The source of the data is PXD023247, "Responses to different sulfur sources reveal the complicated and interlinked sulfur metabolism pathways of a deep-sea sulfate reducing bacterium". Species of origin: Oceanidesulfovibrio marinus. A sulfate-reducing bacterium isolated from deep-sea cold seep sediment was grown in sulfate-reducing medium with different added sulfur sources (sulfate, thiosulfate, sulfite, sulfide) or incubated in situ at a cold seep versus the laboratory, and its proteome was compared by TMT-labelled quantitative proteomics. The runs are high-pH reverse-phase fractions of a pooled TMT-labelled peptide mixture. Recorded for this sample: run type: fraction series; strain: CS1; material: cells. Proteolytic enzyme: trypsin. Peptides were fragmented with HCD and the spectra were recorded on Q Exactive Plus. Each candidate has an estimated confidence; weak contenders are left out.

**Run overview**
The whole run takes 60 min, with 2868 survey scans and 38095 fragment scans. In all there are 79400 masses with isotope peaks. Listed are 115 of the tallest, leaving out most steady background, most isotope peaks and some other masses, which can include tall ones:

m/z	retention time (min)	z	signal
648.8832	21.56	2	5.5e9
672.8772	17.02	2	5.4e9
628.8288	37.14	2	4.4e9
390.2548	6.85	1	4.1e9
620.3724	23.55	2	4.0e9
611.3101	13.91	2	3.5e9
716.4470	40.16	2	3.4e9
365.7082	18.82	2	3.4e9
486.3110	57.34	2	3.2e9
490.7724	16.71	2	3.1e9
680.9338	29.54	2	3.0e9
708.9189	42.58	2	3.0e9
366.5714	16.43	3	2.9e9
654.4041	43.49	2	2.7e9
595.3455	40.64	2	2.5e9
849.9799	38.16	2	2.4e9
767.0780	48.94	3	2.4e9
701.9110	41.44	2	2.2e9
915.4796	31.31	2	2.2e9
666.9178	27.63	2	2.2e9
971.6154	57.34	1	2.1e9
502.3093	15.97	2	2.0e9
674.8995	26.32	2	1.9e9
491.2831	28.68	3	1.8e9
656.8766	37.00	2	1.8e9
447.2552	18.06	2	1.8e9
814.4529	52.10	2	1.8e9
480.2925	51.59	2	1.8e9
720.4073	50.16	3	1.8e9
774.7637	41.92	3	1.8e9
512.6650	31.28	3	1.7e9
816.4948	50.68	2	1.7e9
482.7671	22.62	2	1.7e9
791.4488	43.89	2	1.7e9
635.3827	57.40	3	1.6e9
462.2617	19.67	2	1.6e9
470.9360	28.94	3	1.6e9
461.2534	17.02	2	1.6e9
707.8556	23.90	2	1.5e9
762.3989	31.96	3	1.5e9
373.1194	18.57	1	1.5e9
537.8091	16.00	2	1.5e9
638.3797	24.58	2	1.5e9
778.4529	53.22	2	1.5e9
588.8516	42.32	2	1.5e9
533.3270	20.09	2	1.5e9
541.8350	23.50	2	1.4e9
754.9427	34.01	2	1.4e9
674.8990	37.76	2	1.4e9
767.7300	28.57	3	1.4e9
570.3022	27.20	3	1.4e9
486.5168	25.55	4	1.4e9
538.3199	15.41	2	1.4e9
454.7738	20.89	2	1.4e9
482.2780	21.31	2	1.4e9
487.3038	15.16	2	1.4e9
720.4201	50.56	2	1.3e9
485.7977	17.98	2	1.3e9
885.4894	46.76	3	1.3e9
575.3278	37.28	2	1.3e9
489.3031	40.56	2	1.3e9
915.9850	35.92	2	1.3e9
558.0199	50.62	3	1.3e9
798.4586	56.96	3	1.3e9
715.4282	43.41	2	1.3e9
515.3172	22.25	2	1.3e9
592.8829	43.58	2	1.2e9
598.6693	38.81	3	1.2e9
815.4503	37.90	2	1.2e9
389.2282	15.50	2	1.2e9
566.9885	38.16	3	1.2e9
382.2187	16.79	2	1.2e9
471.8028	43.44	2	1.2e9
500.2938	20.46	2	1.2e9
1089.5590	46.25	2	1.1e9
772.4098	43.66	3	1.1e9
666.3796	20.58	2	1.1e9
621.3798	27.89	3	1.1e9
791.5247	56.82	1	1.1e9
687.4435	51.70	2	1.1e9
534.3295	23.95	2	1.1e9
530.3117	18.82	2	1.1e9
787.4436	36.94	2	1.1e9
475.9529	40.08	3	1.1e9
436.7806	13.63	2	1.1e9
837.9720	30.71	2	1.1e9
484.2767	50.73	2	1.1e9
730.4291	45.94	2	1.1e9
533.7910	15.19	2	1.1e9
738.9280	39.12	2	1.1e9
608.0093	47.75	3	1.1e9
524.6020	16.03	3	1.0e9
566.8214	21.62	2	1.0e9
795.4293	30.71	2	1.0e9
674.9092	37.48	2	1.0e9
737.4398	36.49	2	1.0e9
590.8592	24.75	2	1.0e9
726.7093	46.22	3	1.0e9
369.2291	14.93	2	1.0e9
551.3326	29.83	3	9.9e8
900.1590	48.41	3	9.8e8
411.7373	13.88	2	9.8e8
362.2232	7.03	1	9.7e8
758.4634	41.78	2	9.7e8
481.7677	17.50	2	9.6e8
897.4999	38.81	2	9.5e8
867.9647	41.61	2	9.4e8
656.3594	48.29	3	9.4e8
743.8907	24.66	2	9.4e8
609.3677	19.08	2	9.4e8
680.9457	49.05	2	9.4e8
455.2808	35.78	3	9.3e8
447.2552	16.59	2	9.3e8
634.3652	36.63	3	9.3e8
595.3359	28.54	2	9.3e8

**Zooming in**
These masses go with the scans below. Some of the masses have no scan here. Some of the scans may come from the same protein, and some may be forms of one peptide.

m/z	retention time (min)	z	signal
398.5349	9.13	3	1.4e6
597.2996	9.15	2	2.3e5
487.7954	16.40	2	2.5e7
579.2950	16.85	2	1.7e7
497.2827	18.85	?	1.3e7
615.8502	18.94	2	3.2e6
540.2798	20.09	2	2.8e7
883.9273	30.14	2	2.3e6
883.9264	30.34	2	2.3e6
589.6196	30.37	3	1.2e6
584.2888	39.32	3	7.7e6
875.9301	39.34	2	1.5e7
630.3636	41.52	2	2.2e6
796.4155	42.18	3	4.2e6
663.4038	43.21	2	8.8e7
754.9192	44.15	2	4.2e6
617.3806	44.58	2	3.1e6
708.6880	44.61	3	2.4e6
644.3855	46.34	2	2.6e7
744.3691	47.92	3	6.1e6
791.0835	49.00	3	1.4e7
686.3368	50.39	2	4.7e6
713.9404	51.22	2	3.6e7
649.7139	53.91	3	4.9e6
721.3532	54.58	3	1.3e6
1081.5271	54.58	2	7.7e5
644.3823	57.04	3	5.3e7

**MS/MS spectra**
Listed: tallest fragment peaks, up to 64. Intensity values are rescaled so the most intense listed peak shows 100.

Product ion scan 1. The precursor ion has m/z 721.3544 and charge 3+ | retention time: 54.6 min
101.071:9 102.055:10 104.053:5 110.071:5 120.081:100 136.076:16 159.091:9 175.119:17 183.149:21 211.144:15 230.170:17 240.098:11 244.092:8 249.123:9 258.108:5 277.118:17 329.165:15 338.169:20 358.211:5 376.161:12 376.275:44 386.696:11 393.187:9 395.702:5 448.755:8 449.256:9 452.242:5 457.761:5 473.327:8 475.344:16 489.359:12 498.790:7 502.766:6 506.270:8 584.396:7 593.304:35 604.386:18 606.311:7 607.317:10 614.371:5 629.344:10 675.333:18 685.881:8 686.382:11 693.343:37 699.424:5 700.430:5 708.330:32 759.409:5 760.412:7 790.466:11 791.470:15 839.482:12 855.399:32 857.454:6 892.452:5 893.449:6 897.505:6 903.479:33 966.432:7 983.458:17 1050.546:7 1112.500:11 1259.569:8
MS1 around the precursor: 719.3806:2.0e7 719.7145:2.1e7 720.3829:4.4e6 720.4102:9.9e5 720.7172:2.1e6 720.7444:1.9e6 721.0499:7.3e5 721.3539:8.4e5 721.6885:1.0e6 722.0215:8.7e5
Labelled peaks: y1 +R at 175.119, y2 +W(diox) at 393.187, y3 +L at 506.270, y4 +S at 593.304, y5 +D at 708.330, y6 +F at 855.399, y7 +Q at 983.458, y8 +E at 1112.500, y9 +F at 1259.569, b3 +(tmt)-M(ox)QT at 606.311, b4 +S at 693.343, b6 +PL at 903.479, b7 +F at 1050.546, y2-NH3 at 376.161, y7-NH3 at 966.432, b4-CH4SO at 629.344, b4-H2O at 675.333, b6-CH4SO at 839.482, PL-CO internal at 183.149, PL internal at 211.144, EQ-H2O internal at 240.098, FE-CO internal at 249.123, EQ internal at 258.108, FE internal at 277.118, PLF internal at 358.211, immonium Q at 101.071, immonium E at 102.055, immonium M at 104.053, immonium F at 120.081, immonium W at 159.091, cleaved tag at 230.170
Hits:
* (tmt)-M(ox)QTSPLFEQFDSLW(diox)R 90%
Protein: Peptide chain release factor 2 (prfB, A0A6P1ZCF1)

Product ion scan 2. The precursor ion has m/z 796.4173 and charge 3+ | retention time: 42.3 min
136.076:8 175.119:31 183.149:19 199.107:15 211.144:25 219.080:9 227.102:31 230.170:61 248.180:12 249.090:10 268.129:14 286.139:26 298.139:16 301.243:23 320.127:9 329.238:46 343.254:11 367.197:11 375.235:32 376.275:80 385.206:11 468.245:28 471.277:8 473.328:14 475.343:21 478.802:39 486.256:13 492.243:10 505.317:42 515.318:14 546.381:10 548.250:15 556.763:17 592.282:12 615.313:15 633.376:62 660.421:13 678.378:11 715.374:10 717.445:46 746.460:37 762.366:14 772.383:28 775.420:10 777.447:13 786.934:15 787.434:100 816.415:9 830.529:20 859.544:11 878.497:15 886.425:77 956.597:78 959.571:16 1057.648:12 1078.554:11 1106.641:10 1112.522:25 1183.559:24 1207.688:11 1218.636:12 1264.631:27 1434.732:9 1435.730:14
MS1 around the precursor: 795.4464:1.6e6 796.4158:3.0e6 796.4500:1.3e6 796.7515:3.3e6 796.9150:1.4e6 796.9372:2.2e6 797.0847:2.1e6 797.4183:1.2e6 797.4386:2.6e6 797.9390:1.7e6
Labelled peaks: y1 +K(tmt) at 376.275, y2 +E at 505.317, y3 +Q at 633.376, y4 +L at 746.460, y5 +L at 859.544, y6 +P at 956.597, y6 2+ at 478.802, y7 +T at 1057.648, b3 +(tmt)-PGS at 471.277, b5 +WD at 772.383, b6 +N at 886.425, b8 +PE at 1112.522, b9 +A at 1183.559, PEA internal at 298.139, AM(ox)T internal at 320.127, cleaved tag at 230.170
Hits:
* (tmt)-PGSWDNPEAM(ox)TPLLQEK(tmt) 99%
Protein: Peptide chain release factor 2 (prfB, A0A6P1ZCF1)

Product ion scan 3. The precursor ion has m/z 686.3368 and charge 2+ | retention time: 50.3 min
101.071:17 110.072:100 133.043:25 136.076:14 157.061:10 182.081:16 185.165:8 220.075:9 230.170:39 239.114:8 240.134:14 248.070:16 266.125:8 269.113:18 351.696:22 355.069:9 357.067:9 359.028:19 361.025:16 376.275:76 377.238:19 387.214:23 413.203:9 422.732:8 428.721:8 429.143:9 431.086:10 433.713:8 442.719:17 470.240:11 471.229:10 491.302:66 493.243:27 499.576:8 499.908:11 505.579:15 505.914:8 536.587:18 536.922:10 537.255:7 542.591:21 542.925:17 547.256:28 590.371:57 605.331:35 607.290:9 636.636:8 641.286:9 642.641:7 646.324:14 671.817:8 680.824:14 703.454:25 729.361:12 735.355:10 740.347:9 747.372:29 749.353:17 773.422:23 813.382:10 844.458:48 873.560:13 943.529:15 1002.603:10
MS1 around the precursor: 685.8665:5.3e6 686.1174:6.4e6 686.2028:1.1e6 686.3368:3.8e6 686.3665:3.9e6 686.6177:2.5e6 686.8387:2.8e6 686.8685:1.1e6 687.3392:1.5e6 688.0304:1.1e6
Labelled peaks: y1 +Y at 182.081, y2 +S at 269.113, y3 +C(cam) at 429.143, b1 +(tmt)-F at 377.238, b3 +PM at 605.331, b5 +PA at 773.422, b6 +A at 844.458, b7 +V at 943.529, immonium C(cam) at 133.043, immonium Y at 136.076, cleaved tag at 230.170
Hits:
* (tmt)-FPMPAAVC(cam)SY 99%
Protein: CobW/HypB/UreG nucleotide-binding domain-containing protein (E8L03_11715, A0ABX6NH10)

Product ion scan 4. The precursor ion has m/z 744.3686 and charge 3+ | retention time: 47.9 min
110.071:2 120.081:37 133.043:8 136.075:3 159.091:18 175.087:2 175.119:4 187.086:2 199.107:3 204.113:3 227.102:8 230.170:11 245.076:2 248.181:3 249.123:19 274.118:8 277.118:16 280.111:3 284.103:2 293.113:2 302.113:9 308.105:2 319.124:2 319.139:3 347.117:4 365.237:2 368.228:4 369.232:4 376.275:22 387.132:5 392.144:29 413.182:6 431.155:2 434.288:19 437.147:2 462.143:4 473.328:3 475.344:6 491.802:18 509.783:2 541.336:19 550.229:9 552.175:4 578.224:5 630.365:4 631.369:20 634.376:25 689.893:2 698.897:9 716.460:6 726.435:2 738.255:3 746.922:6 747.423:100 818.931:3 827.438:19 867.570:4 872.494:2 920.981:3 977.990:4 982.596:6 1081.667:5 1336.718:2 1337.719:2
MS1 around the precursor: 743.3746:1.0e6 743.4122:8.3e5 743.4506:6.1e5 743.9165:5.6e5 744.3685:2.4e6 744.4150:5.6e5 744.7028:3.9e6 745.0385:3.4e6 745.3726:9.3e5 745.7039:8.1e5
Labelled peaks: no assignments
Hits: unknown

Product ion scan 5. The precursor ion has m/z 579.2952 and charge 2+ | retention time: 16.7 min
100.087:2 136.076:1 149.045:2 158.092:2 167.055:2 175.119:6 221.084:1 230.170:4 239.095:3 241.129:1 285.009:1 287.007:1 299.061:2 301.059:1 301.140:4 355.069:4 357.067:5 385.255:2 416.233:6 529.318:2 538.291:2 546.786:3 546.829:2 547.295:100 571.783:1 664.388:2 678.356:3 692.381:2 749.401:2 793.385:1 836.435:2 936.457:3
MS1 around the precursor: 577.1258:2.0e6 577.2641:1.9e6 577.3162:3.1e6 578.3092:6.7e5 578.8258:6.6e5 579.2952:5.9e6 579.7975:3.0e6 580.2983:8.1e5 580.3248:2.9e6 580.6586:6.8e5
Labelled peaks: y1 +R at 175.119, b2 +(tmt)-AD at 416.233, b3 +L at 529.318, b4 +Y at 692.381, b5 +G at 749.401, b6 +S at 836.435, y1-NH3 at 158.092, y6-CH4SO at 678.356, y7-CH4SO at 793.385, a4 at 664.388, p-CH4SO 2+ at 547.295, immonium Y at 136.076, cleaved tag at 230.170
Hits:
* (tmt)-ADLYGSM(ox)R 90%
Protein: Formate dehydrogenase-N subunit alpha (fdnG, A0A6P1ZH23)

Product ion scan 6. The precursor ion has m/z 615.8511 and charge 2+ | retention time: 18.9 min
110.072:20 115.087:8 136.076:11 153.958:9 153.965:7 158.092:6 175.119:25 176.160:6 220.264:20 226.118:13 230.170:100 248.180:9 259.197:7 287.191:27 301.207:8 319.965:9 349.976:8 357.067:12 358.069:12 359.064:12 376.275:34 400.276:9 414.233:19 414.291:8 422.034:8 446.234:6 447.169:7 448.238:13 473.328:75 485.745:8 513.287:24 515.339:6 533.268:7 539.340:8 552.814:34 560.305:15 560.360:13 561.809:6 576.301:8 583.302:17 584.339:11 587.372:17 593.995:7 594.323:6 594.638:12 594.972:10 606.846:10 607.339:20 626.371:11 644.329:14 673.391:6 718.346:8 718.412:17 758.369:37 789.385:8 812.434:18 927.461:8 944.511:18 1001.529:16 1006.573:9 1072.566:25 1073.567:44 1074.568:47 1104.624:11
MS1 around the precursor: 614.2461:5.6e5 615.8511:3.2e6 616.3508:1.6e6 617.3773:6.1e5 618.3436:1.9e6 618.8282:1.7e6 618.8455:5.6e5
Labelled peaks: y1 +K(tmt) at 376.275, y2 +P at 473.328, y3 +N at 587.372, y4 +M at 718.412, y6 +PE at 944.511, b1 +(tmt)-G at 287.191, b3 +PE at 513.287, b4 +M at 644.329, b5 +N at 758.369, a1 at 259.197, p-H2O 2+ at 606.846, p-NH3 2+ at 607.339, cleaved tag at 230.170
Hits:
* (tmt)-GPEMNPK(tmt) 99%
Protein: Formate dehydrogenase-N subunit alpha (fdnG, A0A6P1ZH23)
Likely co-fragmented peptide: (tmt)-AVC(cam)INSGQANAATGER, 3+, precursor 616.65. Ions: y1 at 175.119, b2 at 400.276, y5 at 533.268, b3 at 560.305, b4 at 673.391, y7 at 718.346, y8 at 789.385

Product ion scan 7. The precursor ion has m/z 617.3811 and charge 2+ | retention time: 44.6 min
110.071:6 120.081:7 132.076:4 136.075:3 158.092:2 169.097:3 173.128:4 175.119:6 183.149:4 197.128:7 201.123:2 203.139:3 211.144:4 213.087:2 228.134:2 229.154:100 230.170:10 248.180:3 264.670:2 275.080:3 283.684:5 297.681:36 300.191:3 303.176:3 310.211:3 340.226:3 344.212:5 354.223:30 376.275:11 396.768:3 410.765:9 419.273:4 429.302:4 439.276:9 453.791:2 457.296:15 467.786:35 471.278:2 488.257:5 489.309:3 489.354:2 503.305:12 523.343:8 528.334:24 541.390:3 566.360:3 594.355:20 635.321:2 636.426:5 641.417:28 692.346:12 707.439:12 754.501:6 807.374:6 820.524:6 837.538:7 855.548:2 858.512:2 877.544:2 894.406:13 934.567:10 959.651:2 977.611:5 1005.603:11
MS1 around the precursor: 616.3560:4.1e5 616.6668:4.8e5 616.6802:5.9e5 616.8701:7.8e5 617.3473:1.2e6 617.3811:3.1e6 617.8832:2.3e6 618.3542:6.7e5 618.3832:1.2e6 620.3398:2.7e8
Labelled peaks: y2 +PL at 229.154, y3 +A at 300.191, b1 +(tmt)-N at 344.212, b2 +I at 457.296, b3 +H at 594.355, b4 +L at 707.439, b5 +L at 820.524, b5 2+ at 410.765, b6 +G at 877.544, b6 2+ at 439.276, b7 +G at 934.567, b7 2+ at 467.786, b8 +A at 1005.603, b8 2+ at 503.305, y2-H2O at 211.144, a2 at 429.302, a3 at 566.360, a8 at 977.611, AP internal at 169.097, LGG internal at 228.134, immonium H at 110.071, cleaved tag at 230.170
Hits:
* (tmt)-NIHLLGGAPL 99%
Protein: Acylneuraminate cytidylyltransferase family protein (DQK91_10540, A0A6P1ZFX3)

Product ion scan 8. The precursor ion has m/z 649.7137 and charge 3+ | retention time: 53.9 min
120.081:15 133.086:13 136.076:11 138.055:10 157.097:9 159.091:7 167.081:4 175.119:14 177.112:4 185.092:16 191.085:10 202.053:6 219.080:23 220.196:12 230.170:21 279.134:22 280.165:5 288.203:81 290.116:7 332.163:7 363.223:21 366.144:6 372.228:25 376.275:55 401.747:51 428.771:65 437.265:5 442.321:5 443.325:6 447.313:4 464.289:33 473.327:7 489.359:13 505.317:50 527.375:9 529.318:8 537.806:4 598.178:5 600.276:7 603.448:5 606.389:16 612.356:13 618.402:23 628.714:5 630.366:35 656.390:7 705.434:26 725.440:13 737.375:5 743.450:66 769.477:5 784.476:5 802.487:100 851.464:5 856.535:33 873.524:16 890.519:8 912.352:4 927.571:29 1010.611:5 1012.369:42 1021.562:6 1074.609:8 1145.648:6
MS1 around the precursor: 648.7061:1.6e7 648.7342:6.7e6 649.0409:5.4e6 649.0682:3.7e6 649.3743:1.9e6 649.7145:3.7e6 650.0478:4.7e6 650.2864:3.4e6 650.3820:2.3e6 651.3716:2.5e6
Labelled peaks: y1 +K(tmt) at 376.275, y2 +E at 505.317, y3 +I at 618.402, y4 +S at 705.434, y5 +P at 802.487, y5 2+ at 401.747, y6 +A at 873.524, y6 2+ at 437.265, b3 +(tmt)-DLA at 529.318, b4 +T at 630.366, b5 +I at 743.450, b6 +L at 856.535, b7 +A at 927.571, b8 +M(ox) at 1074.609, b9 +A at 1145.648, y5-H2O at 784.476, b4-H2O at 612.356, b5-H2O at 725.440, b8-CH4SO at 1010.611, PS-CO internal at 157.097, PS-H2O internal at 167.081, PS internal at 185.092, AM(ox)-CO internal at 191.085, AM(ox) internal at 219.080, AM(ox)A internal at 290.116, LAM(ox) internal at 332.163, cleaved tag at 230.170
Hits:
* (tmt)-DLATILAM(ox)APSIEK(tmt) 99%
Protein: CobW/HypB/UreG nucleotide-binding domain-containing protein (E8L03_11715, A0ABX6NH10)

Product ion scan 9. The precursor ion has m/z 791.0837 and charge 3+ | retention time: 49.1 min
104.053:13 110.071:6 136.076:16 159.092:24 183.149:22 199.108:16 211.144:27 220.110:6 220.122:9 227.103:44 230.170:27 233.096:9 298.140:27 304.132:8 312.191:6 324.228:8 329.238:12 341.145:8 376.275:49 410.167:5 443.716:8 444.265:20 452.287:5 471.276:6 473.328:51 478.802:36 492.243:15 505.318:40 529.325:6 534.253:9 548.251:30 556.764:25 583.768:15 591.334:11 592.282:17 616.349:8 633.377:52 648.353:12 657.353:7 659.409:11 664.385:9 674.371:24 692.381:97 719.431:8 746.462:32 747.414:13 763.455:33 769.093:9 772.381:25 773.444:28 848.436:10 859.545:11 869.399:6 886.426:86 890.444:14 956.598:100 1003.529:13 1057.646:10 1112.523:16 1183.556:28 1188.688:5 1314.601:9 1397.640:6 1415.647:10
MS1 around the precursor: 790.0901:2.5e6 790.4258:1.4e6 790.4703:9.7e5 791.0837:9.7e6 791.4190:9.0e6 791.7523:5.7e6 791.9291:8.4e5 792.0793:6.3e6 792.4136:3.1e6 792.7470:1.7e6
Against scan 2, the neutral mass is about 16.00 Da lighter. Shared peaks include scan 2's y1, y2, y3, y4, y5, y6, y6 2+ and y7.
Labelled peaks: y1 +K(tmt) at 376.275, y2 +E at 505.318, y3 +Q at 633.377, y4 +L at 746.462, y5 +L at 859.545, y6 +P at 956.598, y6 2+ at 478.802, y7 +T at 1057.646, y7 2+ at 529.325, y8 +M at 1188.688, b3 +(tmt)-PGS at 471.276, b4 +W at 657.353, b5 +D at 772.381, b6 +N at 886.426, b8 +PE at 1112.523, b9 +A at 1183.556, b10 +M at 1314.601, b11 +T at 1415.647, y3-NH3 at 616.349, b6-NH3 at 869.399, b11-H2O at 1397.640, PL-CO internal at 183.149, TP internal at 199.108, PL internal at 211.144, PE internal at 227.103, MT internal at 233.096, PEA internal at 298.140, AMT internal at 304.132, TPL internal at 312.191, PLL internal at 324.228, NPE internal at 341.145, PLLQ internal at 452.287, immonium M at 104.053, immonium W at 159.092, cleaved tag at 230.170
Hits:
* (tmt)-PGSWDNPEAMTPLLQEK(tmt) 99%
Protein: Peptide chain release factor 2 (prfB, A0A6P1ZCF1)

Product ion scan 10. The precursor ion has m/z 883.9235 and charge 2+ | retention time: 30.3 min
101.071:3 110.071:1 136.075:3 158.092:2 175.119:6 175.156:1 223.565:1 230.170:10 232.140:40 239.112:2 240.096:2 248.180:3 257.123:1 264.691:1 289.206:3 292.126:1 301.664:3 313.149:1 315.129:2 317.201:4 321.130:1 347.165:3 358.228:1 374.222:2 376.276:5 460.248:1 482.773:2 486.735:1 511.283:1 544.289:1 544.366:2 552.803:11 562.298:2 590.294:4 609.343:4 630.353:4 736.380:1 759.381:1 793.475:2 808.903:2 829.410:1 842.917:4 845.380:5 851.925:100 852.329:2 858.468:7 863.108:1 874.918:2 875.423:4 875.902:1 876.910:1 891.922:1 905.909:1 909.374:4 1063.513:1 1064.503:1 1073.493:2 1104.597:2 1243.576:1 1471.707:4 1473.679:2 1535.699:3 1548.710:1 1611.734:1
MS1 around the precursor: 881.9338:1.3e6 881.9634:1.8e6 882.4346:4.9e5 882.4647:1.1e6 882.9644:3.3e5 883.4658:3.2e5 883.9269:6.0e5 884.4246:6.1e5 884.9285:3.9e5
Labelled peaks: y1 +R at 175.119, y2 +G at 232.140, y3 +D at 347.165, y4 +L at 460.248, y6 +AV at 630.353, y8 +VE at 858.468, b1 +(tmt)-S at 317.201, b2 +G at 374.222, b4 +SE at 590.294, b7 +M(ox)GD at 909.374, b13 at 1535.699, y1-NH3 at 158.092, b7-CH4SO at 845.380, b9-CH4SO at 1073.493, b13-CH4SO at 1471.707, a1 at 289.206, a4 at 562.298, p-CH4SO 2+ at 851.925, p-H2O 2+ at 874.918, cleaved tag at 230.170, p-H2O 2+ M+1 at 875.423
Hits:
* (tmt)-SGSEM(ox)GDVEAVLDGR 99%
Protein: Peptide chain release factor 2 (prfB, A0A6P1ZCF1)

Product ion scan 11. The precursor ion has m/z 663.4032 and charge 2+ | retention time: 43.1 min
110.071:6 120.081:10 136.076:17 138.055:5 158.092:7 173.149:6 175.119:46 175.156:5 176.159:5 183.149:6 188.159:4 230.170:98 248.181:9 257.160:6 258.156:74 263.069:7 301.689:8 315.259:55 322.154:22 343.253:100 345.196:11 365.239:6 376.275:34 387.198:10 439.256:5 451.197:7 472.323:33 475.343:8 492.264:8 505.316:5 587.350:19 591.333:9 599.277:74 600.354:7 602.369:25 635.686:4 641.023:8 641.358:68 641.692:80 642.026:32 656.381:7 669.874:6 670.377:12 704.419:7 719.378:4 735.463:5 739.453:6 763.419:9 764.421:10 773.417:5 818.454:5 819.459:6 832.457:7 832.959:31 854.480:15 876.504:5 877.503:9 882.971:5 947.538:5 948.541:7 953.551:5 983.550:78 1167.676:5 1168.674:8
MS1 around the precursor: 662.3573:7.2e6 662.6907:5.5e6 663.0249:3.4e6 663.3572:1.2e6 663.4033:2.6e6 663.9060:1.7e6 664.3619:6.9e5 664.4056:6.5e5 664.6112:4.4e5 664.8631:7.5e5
Labelled peaks: y1 +R at 175.119, y4 +VVV at 472.323, y5 +D at 587.350, y7 +AD at 773.417, y9 +PL at 983.550, b1 +(tmt)-I at 343.253, b5 at 739.453, b6 +D at 854.480, b7 +V at 953.551, y1-NH3 at 158.092, y2-NH3 at 257.160, a1 at 315.259, cleaved tag at 230.170
Hits:
* (tmt)-IPLADDVVVR 99%
Protein: PilZ domain-containing protein (DQK91_14570, A0A6P1ZFC7)

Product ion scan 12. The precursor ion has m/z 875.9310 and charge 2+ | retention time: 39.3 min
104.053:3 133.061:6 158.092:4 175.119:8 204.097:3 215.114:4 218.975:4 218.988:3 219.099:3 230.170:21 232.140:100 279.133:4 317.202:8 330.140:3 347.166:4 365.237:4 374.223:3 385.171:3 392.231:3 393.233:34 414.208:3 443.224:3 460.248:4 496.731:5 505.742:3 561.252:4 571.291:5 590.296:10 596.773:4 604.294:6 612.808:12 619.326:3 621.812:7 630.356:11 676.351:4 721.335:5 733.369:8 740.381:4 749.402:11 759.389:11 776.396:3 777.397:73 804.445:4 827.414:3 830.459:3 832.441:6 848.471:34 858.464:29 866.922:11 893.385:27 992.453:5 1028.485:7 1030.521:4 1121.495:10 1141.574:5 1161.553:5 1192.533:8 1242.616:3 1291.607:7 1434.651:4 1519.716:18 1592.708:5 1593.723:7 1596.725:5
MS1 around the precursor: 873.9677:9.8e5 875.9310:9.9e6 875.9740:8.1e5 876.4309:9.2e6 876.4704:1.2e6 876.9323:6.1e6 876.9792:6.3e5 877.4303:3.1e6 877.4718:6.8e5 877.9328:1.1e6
Relative to scan 10, the neutral mass is about 15.98 Da lighter. Recurring here: that scan's b2, b4, y1, y2, y3, y4, y6 and y8. Shifted by that mass: scan 10's b7 to 893.385, b13 to 1519.716.
Labelled peaks: y1 +R at 175.119, y2 +G at 232.140, y3 +D at 347.166, y4 +L at 460.248, y6 +AV at 630.356, y8 +VE at 858.464, y10 +GD at 1030.521, y11 +M at 1161.553, y14 +GSE at 1434.651, b1 +(tmt)-S at 317.202, b2 +G at 374.223, b4 +SE at 590.296, b5 +M at 721.335, b7 +GD at 893.385, b8 +V at 992.453, b9 +E at 1121.495, b10 +A at 1192.533, b11 +V at 1291.607, b13 +LD at 1519.716, y1-NH3 at 158.092, y2-NH3 at 215.114, y3-NH3 at 330.140, y4-NH3 at 443.224, p-H2O 2+ at 866.922, immonium M at 104.053, cleaved tag at 230.170
Hits:
* (tmt)-SGSEMGDVEAVLDGR 99%
Protein: Peptide chain release factor 2 (prfB, A0A6P1ZCF1)

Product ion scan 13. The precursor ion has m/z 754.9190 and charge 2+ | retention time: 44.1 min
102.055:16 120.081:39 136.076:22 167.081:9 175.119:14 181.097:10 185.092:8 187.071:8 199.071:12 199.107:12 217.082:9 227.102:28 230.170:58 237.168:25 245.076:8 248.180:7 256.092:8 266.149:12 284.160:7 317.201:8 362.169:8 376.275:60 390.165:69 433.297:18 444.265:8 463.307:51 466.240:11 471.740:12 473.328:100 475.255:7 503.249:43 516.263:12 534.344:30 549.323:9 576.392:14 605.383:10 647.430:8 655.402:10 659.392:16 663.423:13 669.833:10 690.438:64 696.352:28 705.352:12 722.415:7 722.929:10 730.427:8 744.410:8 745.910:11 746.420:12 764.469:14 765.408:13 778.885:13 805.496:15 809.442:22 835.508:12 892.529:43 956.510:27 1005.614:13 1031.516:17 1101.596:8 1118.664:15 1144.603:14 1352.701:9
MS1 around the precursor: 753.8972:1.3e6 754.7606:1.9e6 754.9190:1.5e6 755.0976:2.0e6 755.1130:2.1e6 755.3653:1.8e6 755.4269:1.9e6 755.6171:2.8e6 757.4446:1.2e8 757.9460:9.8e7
Labelled peaks: y1 +R at 175.119, y4 +SFG at 466.240, b1 +(tmt)-S at 317.201, b5 at 659.392, b6 +A at 730.427, p-H2O 2+ at 745.910, immonium E at 102.055, immonium F at 120.081, cleaved tag at 230.170
Hits:
* (tmt)-SATVAALAESFGR 60%
Protein: Formate dehydrogenase-N subunit alpha (fdnG, A0A6P1ZH23), if the peptide is right

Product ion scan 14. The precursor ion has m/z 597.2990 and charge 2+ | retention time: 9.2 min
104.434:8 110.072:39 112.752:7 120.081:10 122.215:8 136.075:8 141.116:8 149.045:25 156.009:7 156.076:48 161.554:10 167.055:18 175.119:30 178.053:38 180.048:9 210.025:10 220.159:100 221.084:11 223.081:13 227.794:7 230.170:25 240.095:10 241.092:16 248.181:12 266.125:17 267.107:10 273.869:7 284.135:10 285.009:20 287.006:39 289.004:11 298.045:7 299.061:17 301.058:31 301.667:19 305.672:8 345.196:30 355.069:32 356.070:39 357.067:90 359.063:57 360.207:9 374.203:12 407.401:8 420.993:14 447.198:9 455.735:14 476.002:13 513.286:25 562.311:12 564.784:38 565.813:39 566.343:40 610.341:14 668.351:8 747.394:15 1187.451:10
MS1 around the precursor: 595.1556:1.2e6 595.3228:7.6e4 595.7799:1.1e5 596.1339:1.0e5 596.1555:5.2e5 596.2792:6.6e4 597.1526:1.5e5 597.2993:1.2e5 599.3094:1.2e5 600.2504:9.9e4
Labelled peaks: y1 +H at 156.076, y2 +Q at 284.135, y3 +Y at 447.198, b1 +(tmt)-D at 345.196, b3 +PA at 513.286, b4 +P at 610.341, b5 +H at 747.394, b5 2+ at 374.203, b6 2+ +Y at 455.735, y2-H2O at 266.125, y2-NH3 at 267.107, immonium H at 110.072, immonium Y at 136.075, cleaved tag at 230.170
Hits:
* (tmt)-DPAPHYQH 99%
Protein: Aminotransferase class I/II-fold pyridoxal phosphate-dependent enzyme (E8L03_16215, A0ABX6NIC0)

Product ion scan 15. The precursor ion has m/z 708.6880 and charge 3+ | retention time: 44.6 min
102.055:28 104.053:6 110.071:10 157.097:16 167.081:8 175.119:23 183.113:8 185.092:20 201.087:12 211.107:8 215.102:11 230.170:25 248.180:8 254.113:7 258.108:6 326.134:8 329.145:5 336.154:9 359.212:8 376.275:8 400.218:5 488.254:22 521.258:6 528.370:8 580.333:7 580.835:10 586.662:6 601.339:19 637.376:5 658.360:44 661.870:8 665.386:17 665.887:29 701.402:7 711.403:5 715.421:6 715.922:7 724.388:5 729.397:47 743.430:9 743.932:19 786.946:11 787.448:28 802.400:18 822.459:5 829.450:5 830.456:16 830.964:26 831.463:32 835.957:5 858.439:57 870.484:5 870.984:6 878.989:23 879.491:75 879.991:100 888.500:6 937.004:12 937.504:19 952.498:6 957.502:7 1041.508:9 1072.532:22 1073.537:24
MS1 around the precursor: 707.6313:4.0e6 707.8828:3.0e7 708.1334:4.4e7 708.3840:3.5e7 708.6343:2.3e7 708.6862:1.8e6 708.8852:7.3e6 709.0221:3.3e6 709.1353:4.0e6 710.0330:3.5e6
Labelled peaks: no assignments
Hits: no confident match
Some peaks fit a peptide that may have been co-isolated: (tmt)-EELGAEVDPSSGVGIK(tmt)PIC(cam)AWR, 4+, precursor 707.88. Ions: y1 at 175.119, b2 at 488.254, b3 at 601.339, b4 at 658.360, b5 at 729.397, y6 at 802.400, b6 at 858.439, b8 at 1072.532

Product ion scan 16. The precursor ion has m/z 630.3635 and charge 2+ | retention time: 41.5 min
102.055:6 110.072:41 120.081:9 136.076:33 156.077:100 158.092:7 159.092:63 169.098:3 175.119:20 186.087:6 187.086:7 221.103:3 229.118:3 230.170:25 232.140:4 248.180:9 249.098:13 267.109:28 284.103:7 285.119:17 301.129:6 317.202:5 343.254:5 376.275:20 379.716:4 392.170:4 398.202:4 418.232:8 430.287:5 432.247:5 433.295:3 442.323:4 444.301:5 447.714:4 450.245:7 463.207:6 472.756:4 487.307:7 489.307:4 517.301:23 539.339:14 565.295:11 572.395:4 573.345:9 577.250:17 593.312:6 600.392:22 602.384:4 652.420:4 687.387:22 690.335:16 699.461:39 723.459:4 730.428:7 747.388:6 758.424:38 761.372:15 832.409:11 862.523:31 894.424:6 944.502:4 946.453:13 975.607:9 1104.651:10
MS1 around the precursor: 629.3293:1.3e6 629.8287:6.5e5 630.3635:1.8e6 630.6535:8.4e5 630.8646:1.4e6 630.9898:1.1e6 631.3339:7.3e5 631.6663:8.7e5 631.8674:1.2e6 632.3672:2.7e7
Labelled peaks: y1 +H at 156.077, y2 +E at 285.119, y3 +I at 398.202, b1 +(tmt)-S at 317.202, b2 +L at 430.287, b3 +G at 487.307, b4 +L at 600.392, b5 +V at 699.461, b6 +Y at 862.523, b7 +I at 975.607, b8 +E at 1104.651, y2-H2O at 267.109, a4 at 572.395, LVYI internal at 489.307, immonium E at 102.055, immonium H at 110.072, immonium Y at 136.076, cleaved tag at 230.170
Hits:
* (tmt)-SLGLVYIEH 99%
Protein: Formate dehydrogenase-N subunit alpha (fdnG, A0A6P1ZH23)

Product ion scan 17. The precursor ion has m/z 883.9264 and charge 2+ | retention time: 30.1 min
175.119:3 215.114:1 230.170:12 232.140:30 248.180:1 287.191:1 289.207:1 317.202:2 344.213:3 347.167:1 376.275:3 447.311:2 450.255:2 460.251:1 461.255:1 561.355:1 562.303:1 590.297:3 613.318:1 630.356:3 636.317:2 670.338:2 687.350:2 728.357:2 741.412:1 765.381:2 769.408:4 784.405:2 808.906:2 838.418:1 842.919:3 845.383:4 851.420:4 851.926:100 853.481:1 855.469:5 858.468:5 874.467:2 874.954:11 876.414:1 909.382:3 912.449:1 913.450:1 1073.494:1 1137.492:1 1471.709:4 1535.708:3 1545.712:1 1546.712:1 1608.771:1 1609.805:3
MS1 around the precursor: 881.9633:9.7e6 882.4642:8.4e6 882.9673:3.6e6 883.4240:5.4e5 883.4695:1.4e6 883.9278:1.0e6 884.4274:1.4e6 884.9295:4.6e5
The same precursor as scan 10 and at about the same time. Recurring here: scan 10's b7, b13, y1, y2, y3, y4, y6 and y8.
Labelled peaks: y1 +R at 175.119, y2 +G at 232.140, y3 +D at 347.167, y4 +L at 460.251, y6 +AV at 630.356, y8 +VE at 858.468, b1 +(tmt)-S at 317.202, b3 +GS at 461.255, b4 +E at 590.297, b7 +M(ox)GD at 909.382, b9 +VE at 1137.492, b13 at 1535.708, y2-NH3 at 215.114, b7-CH4SO at 845.383, b9-CH4SO at 1073.494, b13-CH4SO at 1471.709, a1 at 289.207, a4 at 562.303, p-CH4SO 2+ at 851.926, cleaved tag at 230.170
Hits:
* (tmt)-SGSEM(ox)GDVEAVLDGR 99%
Protein: Peptide chain release factor 2 (prfB, A0A6P1ZCF1)

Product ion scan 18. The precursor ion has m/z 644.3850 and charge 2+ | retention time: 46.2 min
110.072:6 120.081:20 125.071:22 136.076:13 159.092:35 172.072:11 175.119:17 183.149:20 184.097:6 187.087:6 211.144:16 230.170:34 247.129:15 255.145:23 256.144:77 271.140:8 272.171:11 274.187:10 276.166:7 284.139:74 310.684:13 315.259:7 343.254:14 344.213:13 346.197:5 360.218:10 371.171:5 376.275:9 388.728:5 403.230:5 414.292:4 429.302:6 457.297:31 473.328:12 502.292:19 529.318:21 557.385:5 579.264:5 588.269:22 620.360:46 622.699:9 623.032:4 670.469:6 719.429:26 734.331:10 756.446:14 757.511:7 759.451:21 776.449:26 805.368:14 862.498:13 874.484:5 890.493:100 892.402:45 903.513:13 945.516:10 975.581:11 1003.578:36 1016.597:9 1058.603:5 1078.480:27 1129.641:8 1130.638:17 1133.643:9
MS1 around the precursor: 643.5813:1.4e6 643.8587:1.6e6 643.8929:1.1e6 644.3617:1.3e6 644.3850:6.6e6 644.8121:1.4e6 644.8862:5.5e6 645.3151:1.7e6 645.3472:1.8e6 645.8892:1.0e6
Labelled peaks: y1 +R at 175.119, y2 +P at 272.171, y6 at 759.451, y7 +D at 874.484, y8 +A at 945.516, b1 +(tmt)-L at 343.254, b2 +A at 414.292, b3 +D at 529.318, b5 +NI at 756.446, b6 +F at 903.513, b7 +L at 1016.597, y2-NH3 at 255.145, a1 at 315.259, immonium F at 120.081, cleaved tag at 230.170
Hits:
* (tmt)-LADNIFLPR 99%
Protein: Glycosyltransferase family 2 protein (E8L03_04730, A0ABX6NDY6)

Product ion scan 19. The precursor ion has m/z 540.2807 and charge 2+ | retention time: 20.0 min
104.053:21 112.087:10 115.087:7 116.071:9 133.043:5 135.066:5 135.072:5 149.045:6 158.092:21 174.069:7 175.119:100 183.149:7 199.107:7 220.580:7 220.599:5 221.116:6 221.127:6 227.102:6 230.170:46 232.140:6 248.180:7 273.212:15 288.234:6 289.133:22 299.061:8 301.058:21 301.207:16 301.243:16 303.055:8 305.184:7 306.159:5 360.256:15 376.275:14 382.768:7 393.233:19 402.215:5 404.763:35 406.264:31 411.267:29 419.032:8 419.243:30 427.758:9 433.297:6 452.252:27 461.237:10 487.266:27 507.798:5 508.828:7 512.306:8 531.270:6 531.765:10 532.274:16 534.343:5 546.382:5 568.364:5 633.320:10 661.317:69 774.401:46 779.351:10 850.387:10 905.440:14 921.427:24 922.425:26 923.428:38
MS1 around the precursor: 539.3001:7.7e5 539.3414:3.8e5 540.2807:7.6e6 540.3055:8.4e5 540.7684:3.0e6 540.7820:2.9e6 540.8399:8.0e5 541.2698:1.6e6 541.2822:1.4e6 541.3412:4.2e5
Labelled peaks: y1 +R at 175.119, y2 +M at 306.159, y3 +L at 419.243, y6 +C(cam)AE at 779.351, b1 +(tmt)-A at 301.207, b2 +C(cam) at 461.237, b3 +A at 532.274, b4 +E at 661.317, b5 +L at 774.401, b6 +M at 905.440, y1-NH3 at 158.092, y2-NH3 at 289.133, y3-NH3 at 402.215, a1 at 273.212, a4 at 633.320, p-H2O 2+ at 531.270, p-NH3 2+ at 531.765, immonium M at 104.053, immonium R-NH3 at 112.087, immonium C(cam) at 133.043, cleaved tag at 230.170
Hits:
* (tmt)-AC(cam)AELMR 99%
Protein: CobW/HypB/UreG nucleotide-binding domain-containing protein (E8L03_11715, A0ABX6NH10)

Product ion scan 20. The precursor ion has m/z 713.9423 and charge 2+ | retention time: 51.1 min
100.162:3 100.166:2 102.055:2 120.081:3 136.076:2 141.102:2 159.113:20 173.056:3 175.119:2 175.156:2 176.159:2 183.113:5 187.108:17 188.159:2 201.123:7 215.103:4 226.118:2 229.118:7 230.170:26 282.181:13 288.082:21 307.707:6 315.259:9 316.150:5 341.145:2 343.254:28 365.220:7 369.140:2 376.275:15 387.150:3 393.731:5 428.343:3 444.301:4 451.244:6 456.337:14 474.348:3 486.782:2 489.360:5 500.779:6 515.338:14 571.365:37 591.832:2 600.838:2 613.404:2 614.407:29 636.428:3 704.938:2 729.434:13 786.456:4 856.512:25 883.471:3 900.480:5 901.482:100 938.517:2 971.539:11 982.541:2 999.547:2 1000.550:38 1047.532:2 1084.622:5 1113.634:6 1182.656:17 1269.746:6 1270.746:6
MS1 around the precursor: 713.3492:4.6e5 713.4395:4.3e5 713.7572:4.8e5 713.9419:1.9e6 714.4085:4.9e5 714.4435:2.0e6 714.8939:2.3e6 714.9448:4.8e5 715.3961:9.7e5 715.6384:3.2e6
Labelled peaks: y1 +K(tmt) at 376.275, y2 +L at 489.360, y3 +F at 636.428, y5 +GY at 856.512, y6 +N(deam) at 971.539, y7 +I at 1084.622, b1 +(tmt)-L at 343.254, b2 +I at 456.337, b3 +N(deam) at 571.365, b6 +GYF at 938.517, a1 at 315.259, a2 at 428.343, p-H2O 2+ at 704.938, immonium F at 120.081, immonium Y at 136.076, cleaved tag at 230.170
Hits:
* (tmt)-LIN(deam)GYFLK(tmt) 99%
Protein: Formate dehydrogenase-N subunit alpha (fdnG, A0A6P1ZH23)

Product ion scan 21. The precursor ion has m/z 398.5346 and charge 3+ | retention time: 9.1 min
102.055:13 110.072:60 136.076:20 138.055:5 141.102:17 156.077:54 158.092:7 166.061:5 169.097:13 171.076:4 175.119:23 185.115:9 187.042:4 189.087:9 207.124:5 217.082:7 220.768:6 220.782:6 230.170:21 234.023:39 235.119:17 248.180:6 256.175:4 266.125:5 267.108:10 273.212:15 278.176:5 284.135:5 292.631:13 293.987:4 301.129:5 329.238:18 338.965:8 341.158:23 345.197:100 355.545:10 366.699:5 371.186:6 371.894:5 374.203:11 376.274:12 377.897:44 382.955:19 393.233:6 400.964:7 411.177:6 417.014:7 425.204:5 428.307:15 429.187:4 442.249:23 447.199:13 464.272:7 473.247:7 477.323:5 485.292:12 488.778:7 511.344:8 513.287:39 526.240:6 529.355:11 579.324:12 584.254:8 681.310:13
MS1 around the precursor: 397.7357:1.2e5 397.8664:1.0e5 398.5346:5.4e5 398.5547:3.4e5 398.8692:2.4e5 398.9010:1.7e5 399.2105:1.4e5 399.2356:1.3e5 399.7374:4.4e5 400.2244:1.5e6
The same neutral mass as scan 14, at another charge and at about the same time. Shared peaks include that scan's b1, b3, b5 2+, y1, y2 and y3.
Labelled peaks: y1 +H at 156.077, y2 +Q at 284.135, y3 +Y at 447.199, y4 +H at 584.254, y4 2+ at 292.631, y5 +P at 681.310, y5 2+ at 341.158, y7 2+ +PA at 425.204, b1 +(tmt)-D at 345.197, b2 +P at 442.249, b3 +A at 513.287, b5 2+ +PH at 374.203, y2-H2O at 266.125, y2-NH3 at 267.108, y3-H2O at 429.187, a3 at 485.292, PA-CO internal at 141.102, PA internal at 169.097, PH-CO internal at 207.124, PH internal at 235.119, HY internal at 301.129, PHYQ internal at 526.240, immonium H at 110.072, immonium Y at 136.076, cleaved tag at 230.170
Hits:
* (tmt)-DPAPHYQH 99%
Protein: Aminotransferase class I/II-fold pyridoxal phosphate-dependent enzyme (E8L03_16215, A0ABX6NIC0)

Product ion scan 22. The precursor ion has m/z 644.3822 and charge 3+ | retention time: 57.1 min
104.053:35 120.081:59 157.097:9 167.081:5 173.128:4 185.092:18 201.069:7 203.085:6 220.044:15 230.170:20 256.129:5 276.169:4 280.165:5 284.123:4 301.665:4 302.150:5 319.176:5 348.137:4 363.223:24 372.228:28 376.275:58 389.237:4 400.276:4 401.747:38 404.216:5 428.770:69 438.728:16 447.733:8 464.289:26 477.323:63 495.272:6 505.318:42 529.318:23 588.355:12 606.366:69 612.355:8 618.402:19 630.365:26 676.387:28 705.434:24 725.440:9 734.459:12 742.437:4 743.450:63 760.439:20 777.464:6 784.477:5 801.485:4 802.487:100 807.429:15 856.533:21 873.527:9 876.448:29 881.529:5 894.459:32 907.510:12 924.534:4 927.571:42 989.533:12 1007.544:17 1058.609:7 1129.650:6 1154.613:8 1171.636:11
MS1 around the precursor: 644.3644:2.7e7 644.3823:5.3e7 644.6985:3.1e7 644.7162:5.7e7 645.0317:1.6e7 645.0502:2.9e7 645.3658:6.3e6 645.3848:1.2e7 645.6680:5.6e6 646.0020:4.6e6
Relative to scan 8, this peptide measures about 15.99 Da lighter. Shared peaks include scan 8's b7, y1, y2, y3, y4, y5, y5 2+ and y6. Moved by the same mass: scan 8's b8 to 1058.609, b9 to 1129.650.
Labelled peaks: y1 +K(tmt) at 376.275, y2 +E at 505.318, y3 +I at 618.402, y4 +S at 705.434, y5 +P at 802.487, y5 2+ at 401.747, y6 +A at 873.527, b3 +(tmt)-DLA at 529.318, b4 +T at 630.365, b5 +I at 743.450, b6 +L at 856.533, b7 +A at 927.571, b8 +M at 1058.609, b9 +A at 1129.650, y5-H2O at 784.477, b4-H2O at 612.355, b5-H2O at 725.440, PS-CO internal at 157.097, PS-H2O internal at 167.081, PS internal at 185.092, AM internal at 203.085, APS internal at 256.129, immonium M at 104.053, cleaved tag at 230.170
Hits:
* (tmt)-DLATILAMAPSIEK(tmt) 99%
Protein: CobW/HypB/UreG nucleotide-binding domain-containing protein (E8L03_11715, A0ABX6NH10)

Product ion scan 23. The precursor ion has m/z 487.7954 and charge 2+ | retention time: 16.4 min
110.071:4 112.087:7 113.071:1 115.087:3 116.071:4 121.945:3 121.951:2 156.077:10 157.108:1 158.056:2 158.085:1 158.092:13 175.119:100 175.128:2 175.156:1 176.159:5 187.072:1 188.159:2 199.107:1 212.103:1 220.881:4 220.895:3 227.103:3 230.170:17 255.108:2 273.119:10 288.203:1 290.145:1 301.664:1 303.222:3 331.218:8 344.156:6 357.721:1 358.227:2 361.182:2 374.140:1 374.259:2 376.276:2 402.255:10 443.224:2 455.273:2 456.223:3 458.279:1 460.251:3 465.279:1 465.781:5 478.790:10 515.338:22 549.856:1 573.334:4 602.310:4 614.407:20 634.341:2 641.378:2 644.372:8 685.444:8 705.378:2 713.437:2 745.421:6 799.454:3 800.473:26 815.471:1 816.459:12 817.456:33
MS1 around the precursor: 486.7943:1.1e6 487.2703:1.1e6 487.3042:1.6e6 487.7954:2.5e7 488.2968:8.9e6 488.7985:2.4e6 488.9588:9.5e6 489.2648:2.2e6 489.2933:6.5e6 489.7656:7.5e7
Labelled peaks: y1 +R at 175.119, y2 +D at 290.145, y3 +A at 361.182, y4 +V at 460.251, y5 +I at 573.334, y6 +A at 644.372, b1 +(tmt)-T at 331.218, b2 +A at 402.255, b3 +I at 515.338, b4 +V at 614.407, b5 +A at 685.444, b6 +D at 800.473, y1-H2O at 157.108, y1-NH3 at 158.092, y2-NH3 at 273.119, y3-NH3 at 344.156, y4-NH3 at 443.224, a1 at 303.222, a2 at 374.259, p-H2O 2+ at 478.790, AD internal at 187.072, immonium R-NH3 at 112.087, cleaved tag at 230.170
Hits:
* (tmt)-TAIVADR 99%
Protein: STAS/SEC14 domain-containing protein (DQK91_19910, A0A6P1ZAW5)

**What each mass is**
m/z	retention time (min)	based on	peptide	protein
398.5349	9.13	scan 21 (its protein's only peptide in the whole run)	(tmt)-DPAPHYQH	Aminotransferase class I/II-fold pyridoxal phosphate-dependent enzyme (A0ABX6NIC0) (rests on one peptide)
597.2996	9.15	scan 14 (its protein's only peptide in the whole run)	(tmt)-DPAPHYQH	Aminotransferase class I/II-fold pyridoxal phosphate-dependent enzyme (A0ABX6NIC0) (rests on one peptide)
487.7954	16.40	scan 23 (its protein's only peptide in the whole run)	(tmt)-TAIVADR	STAS/SEC14 domain-containing protein (A0A6P1ZAW5) (rests on one peptide)
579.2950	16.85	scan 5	(tmt)-ADLYGSM(ox)R	fdnG
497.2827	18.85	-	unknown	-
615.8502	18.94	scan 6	(tmt)-GPEMNPK(tmt)	fdnG
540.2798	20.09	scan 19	(tmt)-AC(cam)AELMR	CobW/HypB/UreG nucleotide-binding domain-containing protein (A0ABX6NH10)
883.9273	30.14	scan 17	(tmt)-SGSEM(ox)GDVEAVLDGR	prfB
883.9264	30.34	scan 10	(tmt)-SGSEM(ox)GDVEAVLDGR	prfB
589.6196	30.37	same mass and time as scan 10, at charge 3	(tmt)-SGSEM(ox)GDVEAVLDGR	prfB
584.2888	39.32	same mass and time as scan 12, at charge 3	(tmt)-SGSEMGDVEAVLDGR	prfB
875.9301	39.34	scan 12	(tmt)-SGSEMGDVEAVLDGR	prfB
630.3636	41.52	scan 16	(tmt)-SLGLVYIEH	fdnG
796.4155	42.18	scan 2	(tmt)-PGSWDNPEAM(ox)TPLLQEK(tmt)	prfB
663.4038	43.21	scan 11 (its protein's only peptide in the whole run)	(tmt)-IPLADDVVVR	PilZ domain-containing protein (A0A6P1ZFC7) (rests on one peptide)
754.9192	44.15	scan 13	(tmt)-SATVAALAESFGR (uncertain)	fdnG, if the peptide is right
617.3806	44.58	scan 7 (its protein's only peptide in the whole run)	(tmt)-NIHLLGGAPL	Acylneuraminate cytidylyltransferase family protein (A0A6P1ZFX3) (rests on one peptide)
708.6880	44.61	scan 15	unknown	-
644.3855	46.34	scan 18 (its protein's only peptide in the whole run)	(tmt)-LADNIFLPR	Glycosyltransferase family 2 protein (A0ABX6NDY6) (rests on one peptide)
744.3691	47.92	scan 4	unknown	-
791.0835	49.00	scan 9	(tmt)-PGSWDNPEAMTPLLQEK(tmt)	prfB
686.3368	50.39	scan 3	(tmt)-FPMPAAVC(cam)SY	CobW/HypB/UreG nucleotide-binding domain-containing protein (A0ABX6NH10)
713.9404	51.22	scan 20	(tmt)-LIN(deam)GYFLK(tmt)	fdnG
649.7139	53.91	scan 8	(tmt)-DLATILAM(ox)APSIEK(tmt)	CobW/HypB/UreG nucleotide-binding domain-containing protein (A0ABX6NH10)
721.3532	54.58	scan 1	(tmt)-M(ox)QTSPLFEQFDSLW(diox)R	prfB
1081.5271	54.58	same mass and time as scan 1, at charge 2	(tmt)-M(ox)QTSPLFEQFDSLW(diox)R	prfB
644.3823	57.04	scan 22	(tmt)-DLATILAMAPSIEK(tmt)	CobW/HypB/UreG nucleotide-binding domain-containing protein (A0ABX6NH10)

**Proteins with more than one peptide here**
- Scans 1, 2, 9, 10, 12 and 17: 3 peptides of Peptide chain release factor 2 (prfB, A0A6P1ZCF1). These scans cover residues 9-23, 44-60 and 339-353 of its 371 residues.
- Scans 3, 8, 19 and 22: 3 peptides of CobW/HypB/UreG nucleotide-binding domain-containing protein (E8L03_11715, A0ABX6NH10). These scans cover residues 21-27, 176-189 and 197-206 of its 233 residues.
- Scans 5, 6, 16 and 20: 4 peptides of Formate dehydrogenase-N subunit alpha (fdnG, A0A6P1ZH23). These scans cover residues 180-188, 265-272, 590-596 and 688-695 of its 1004 residues. Scan 13 may belong here too.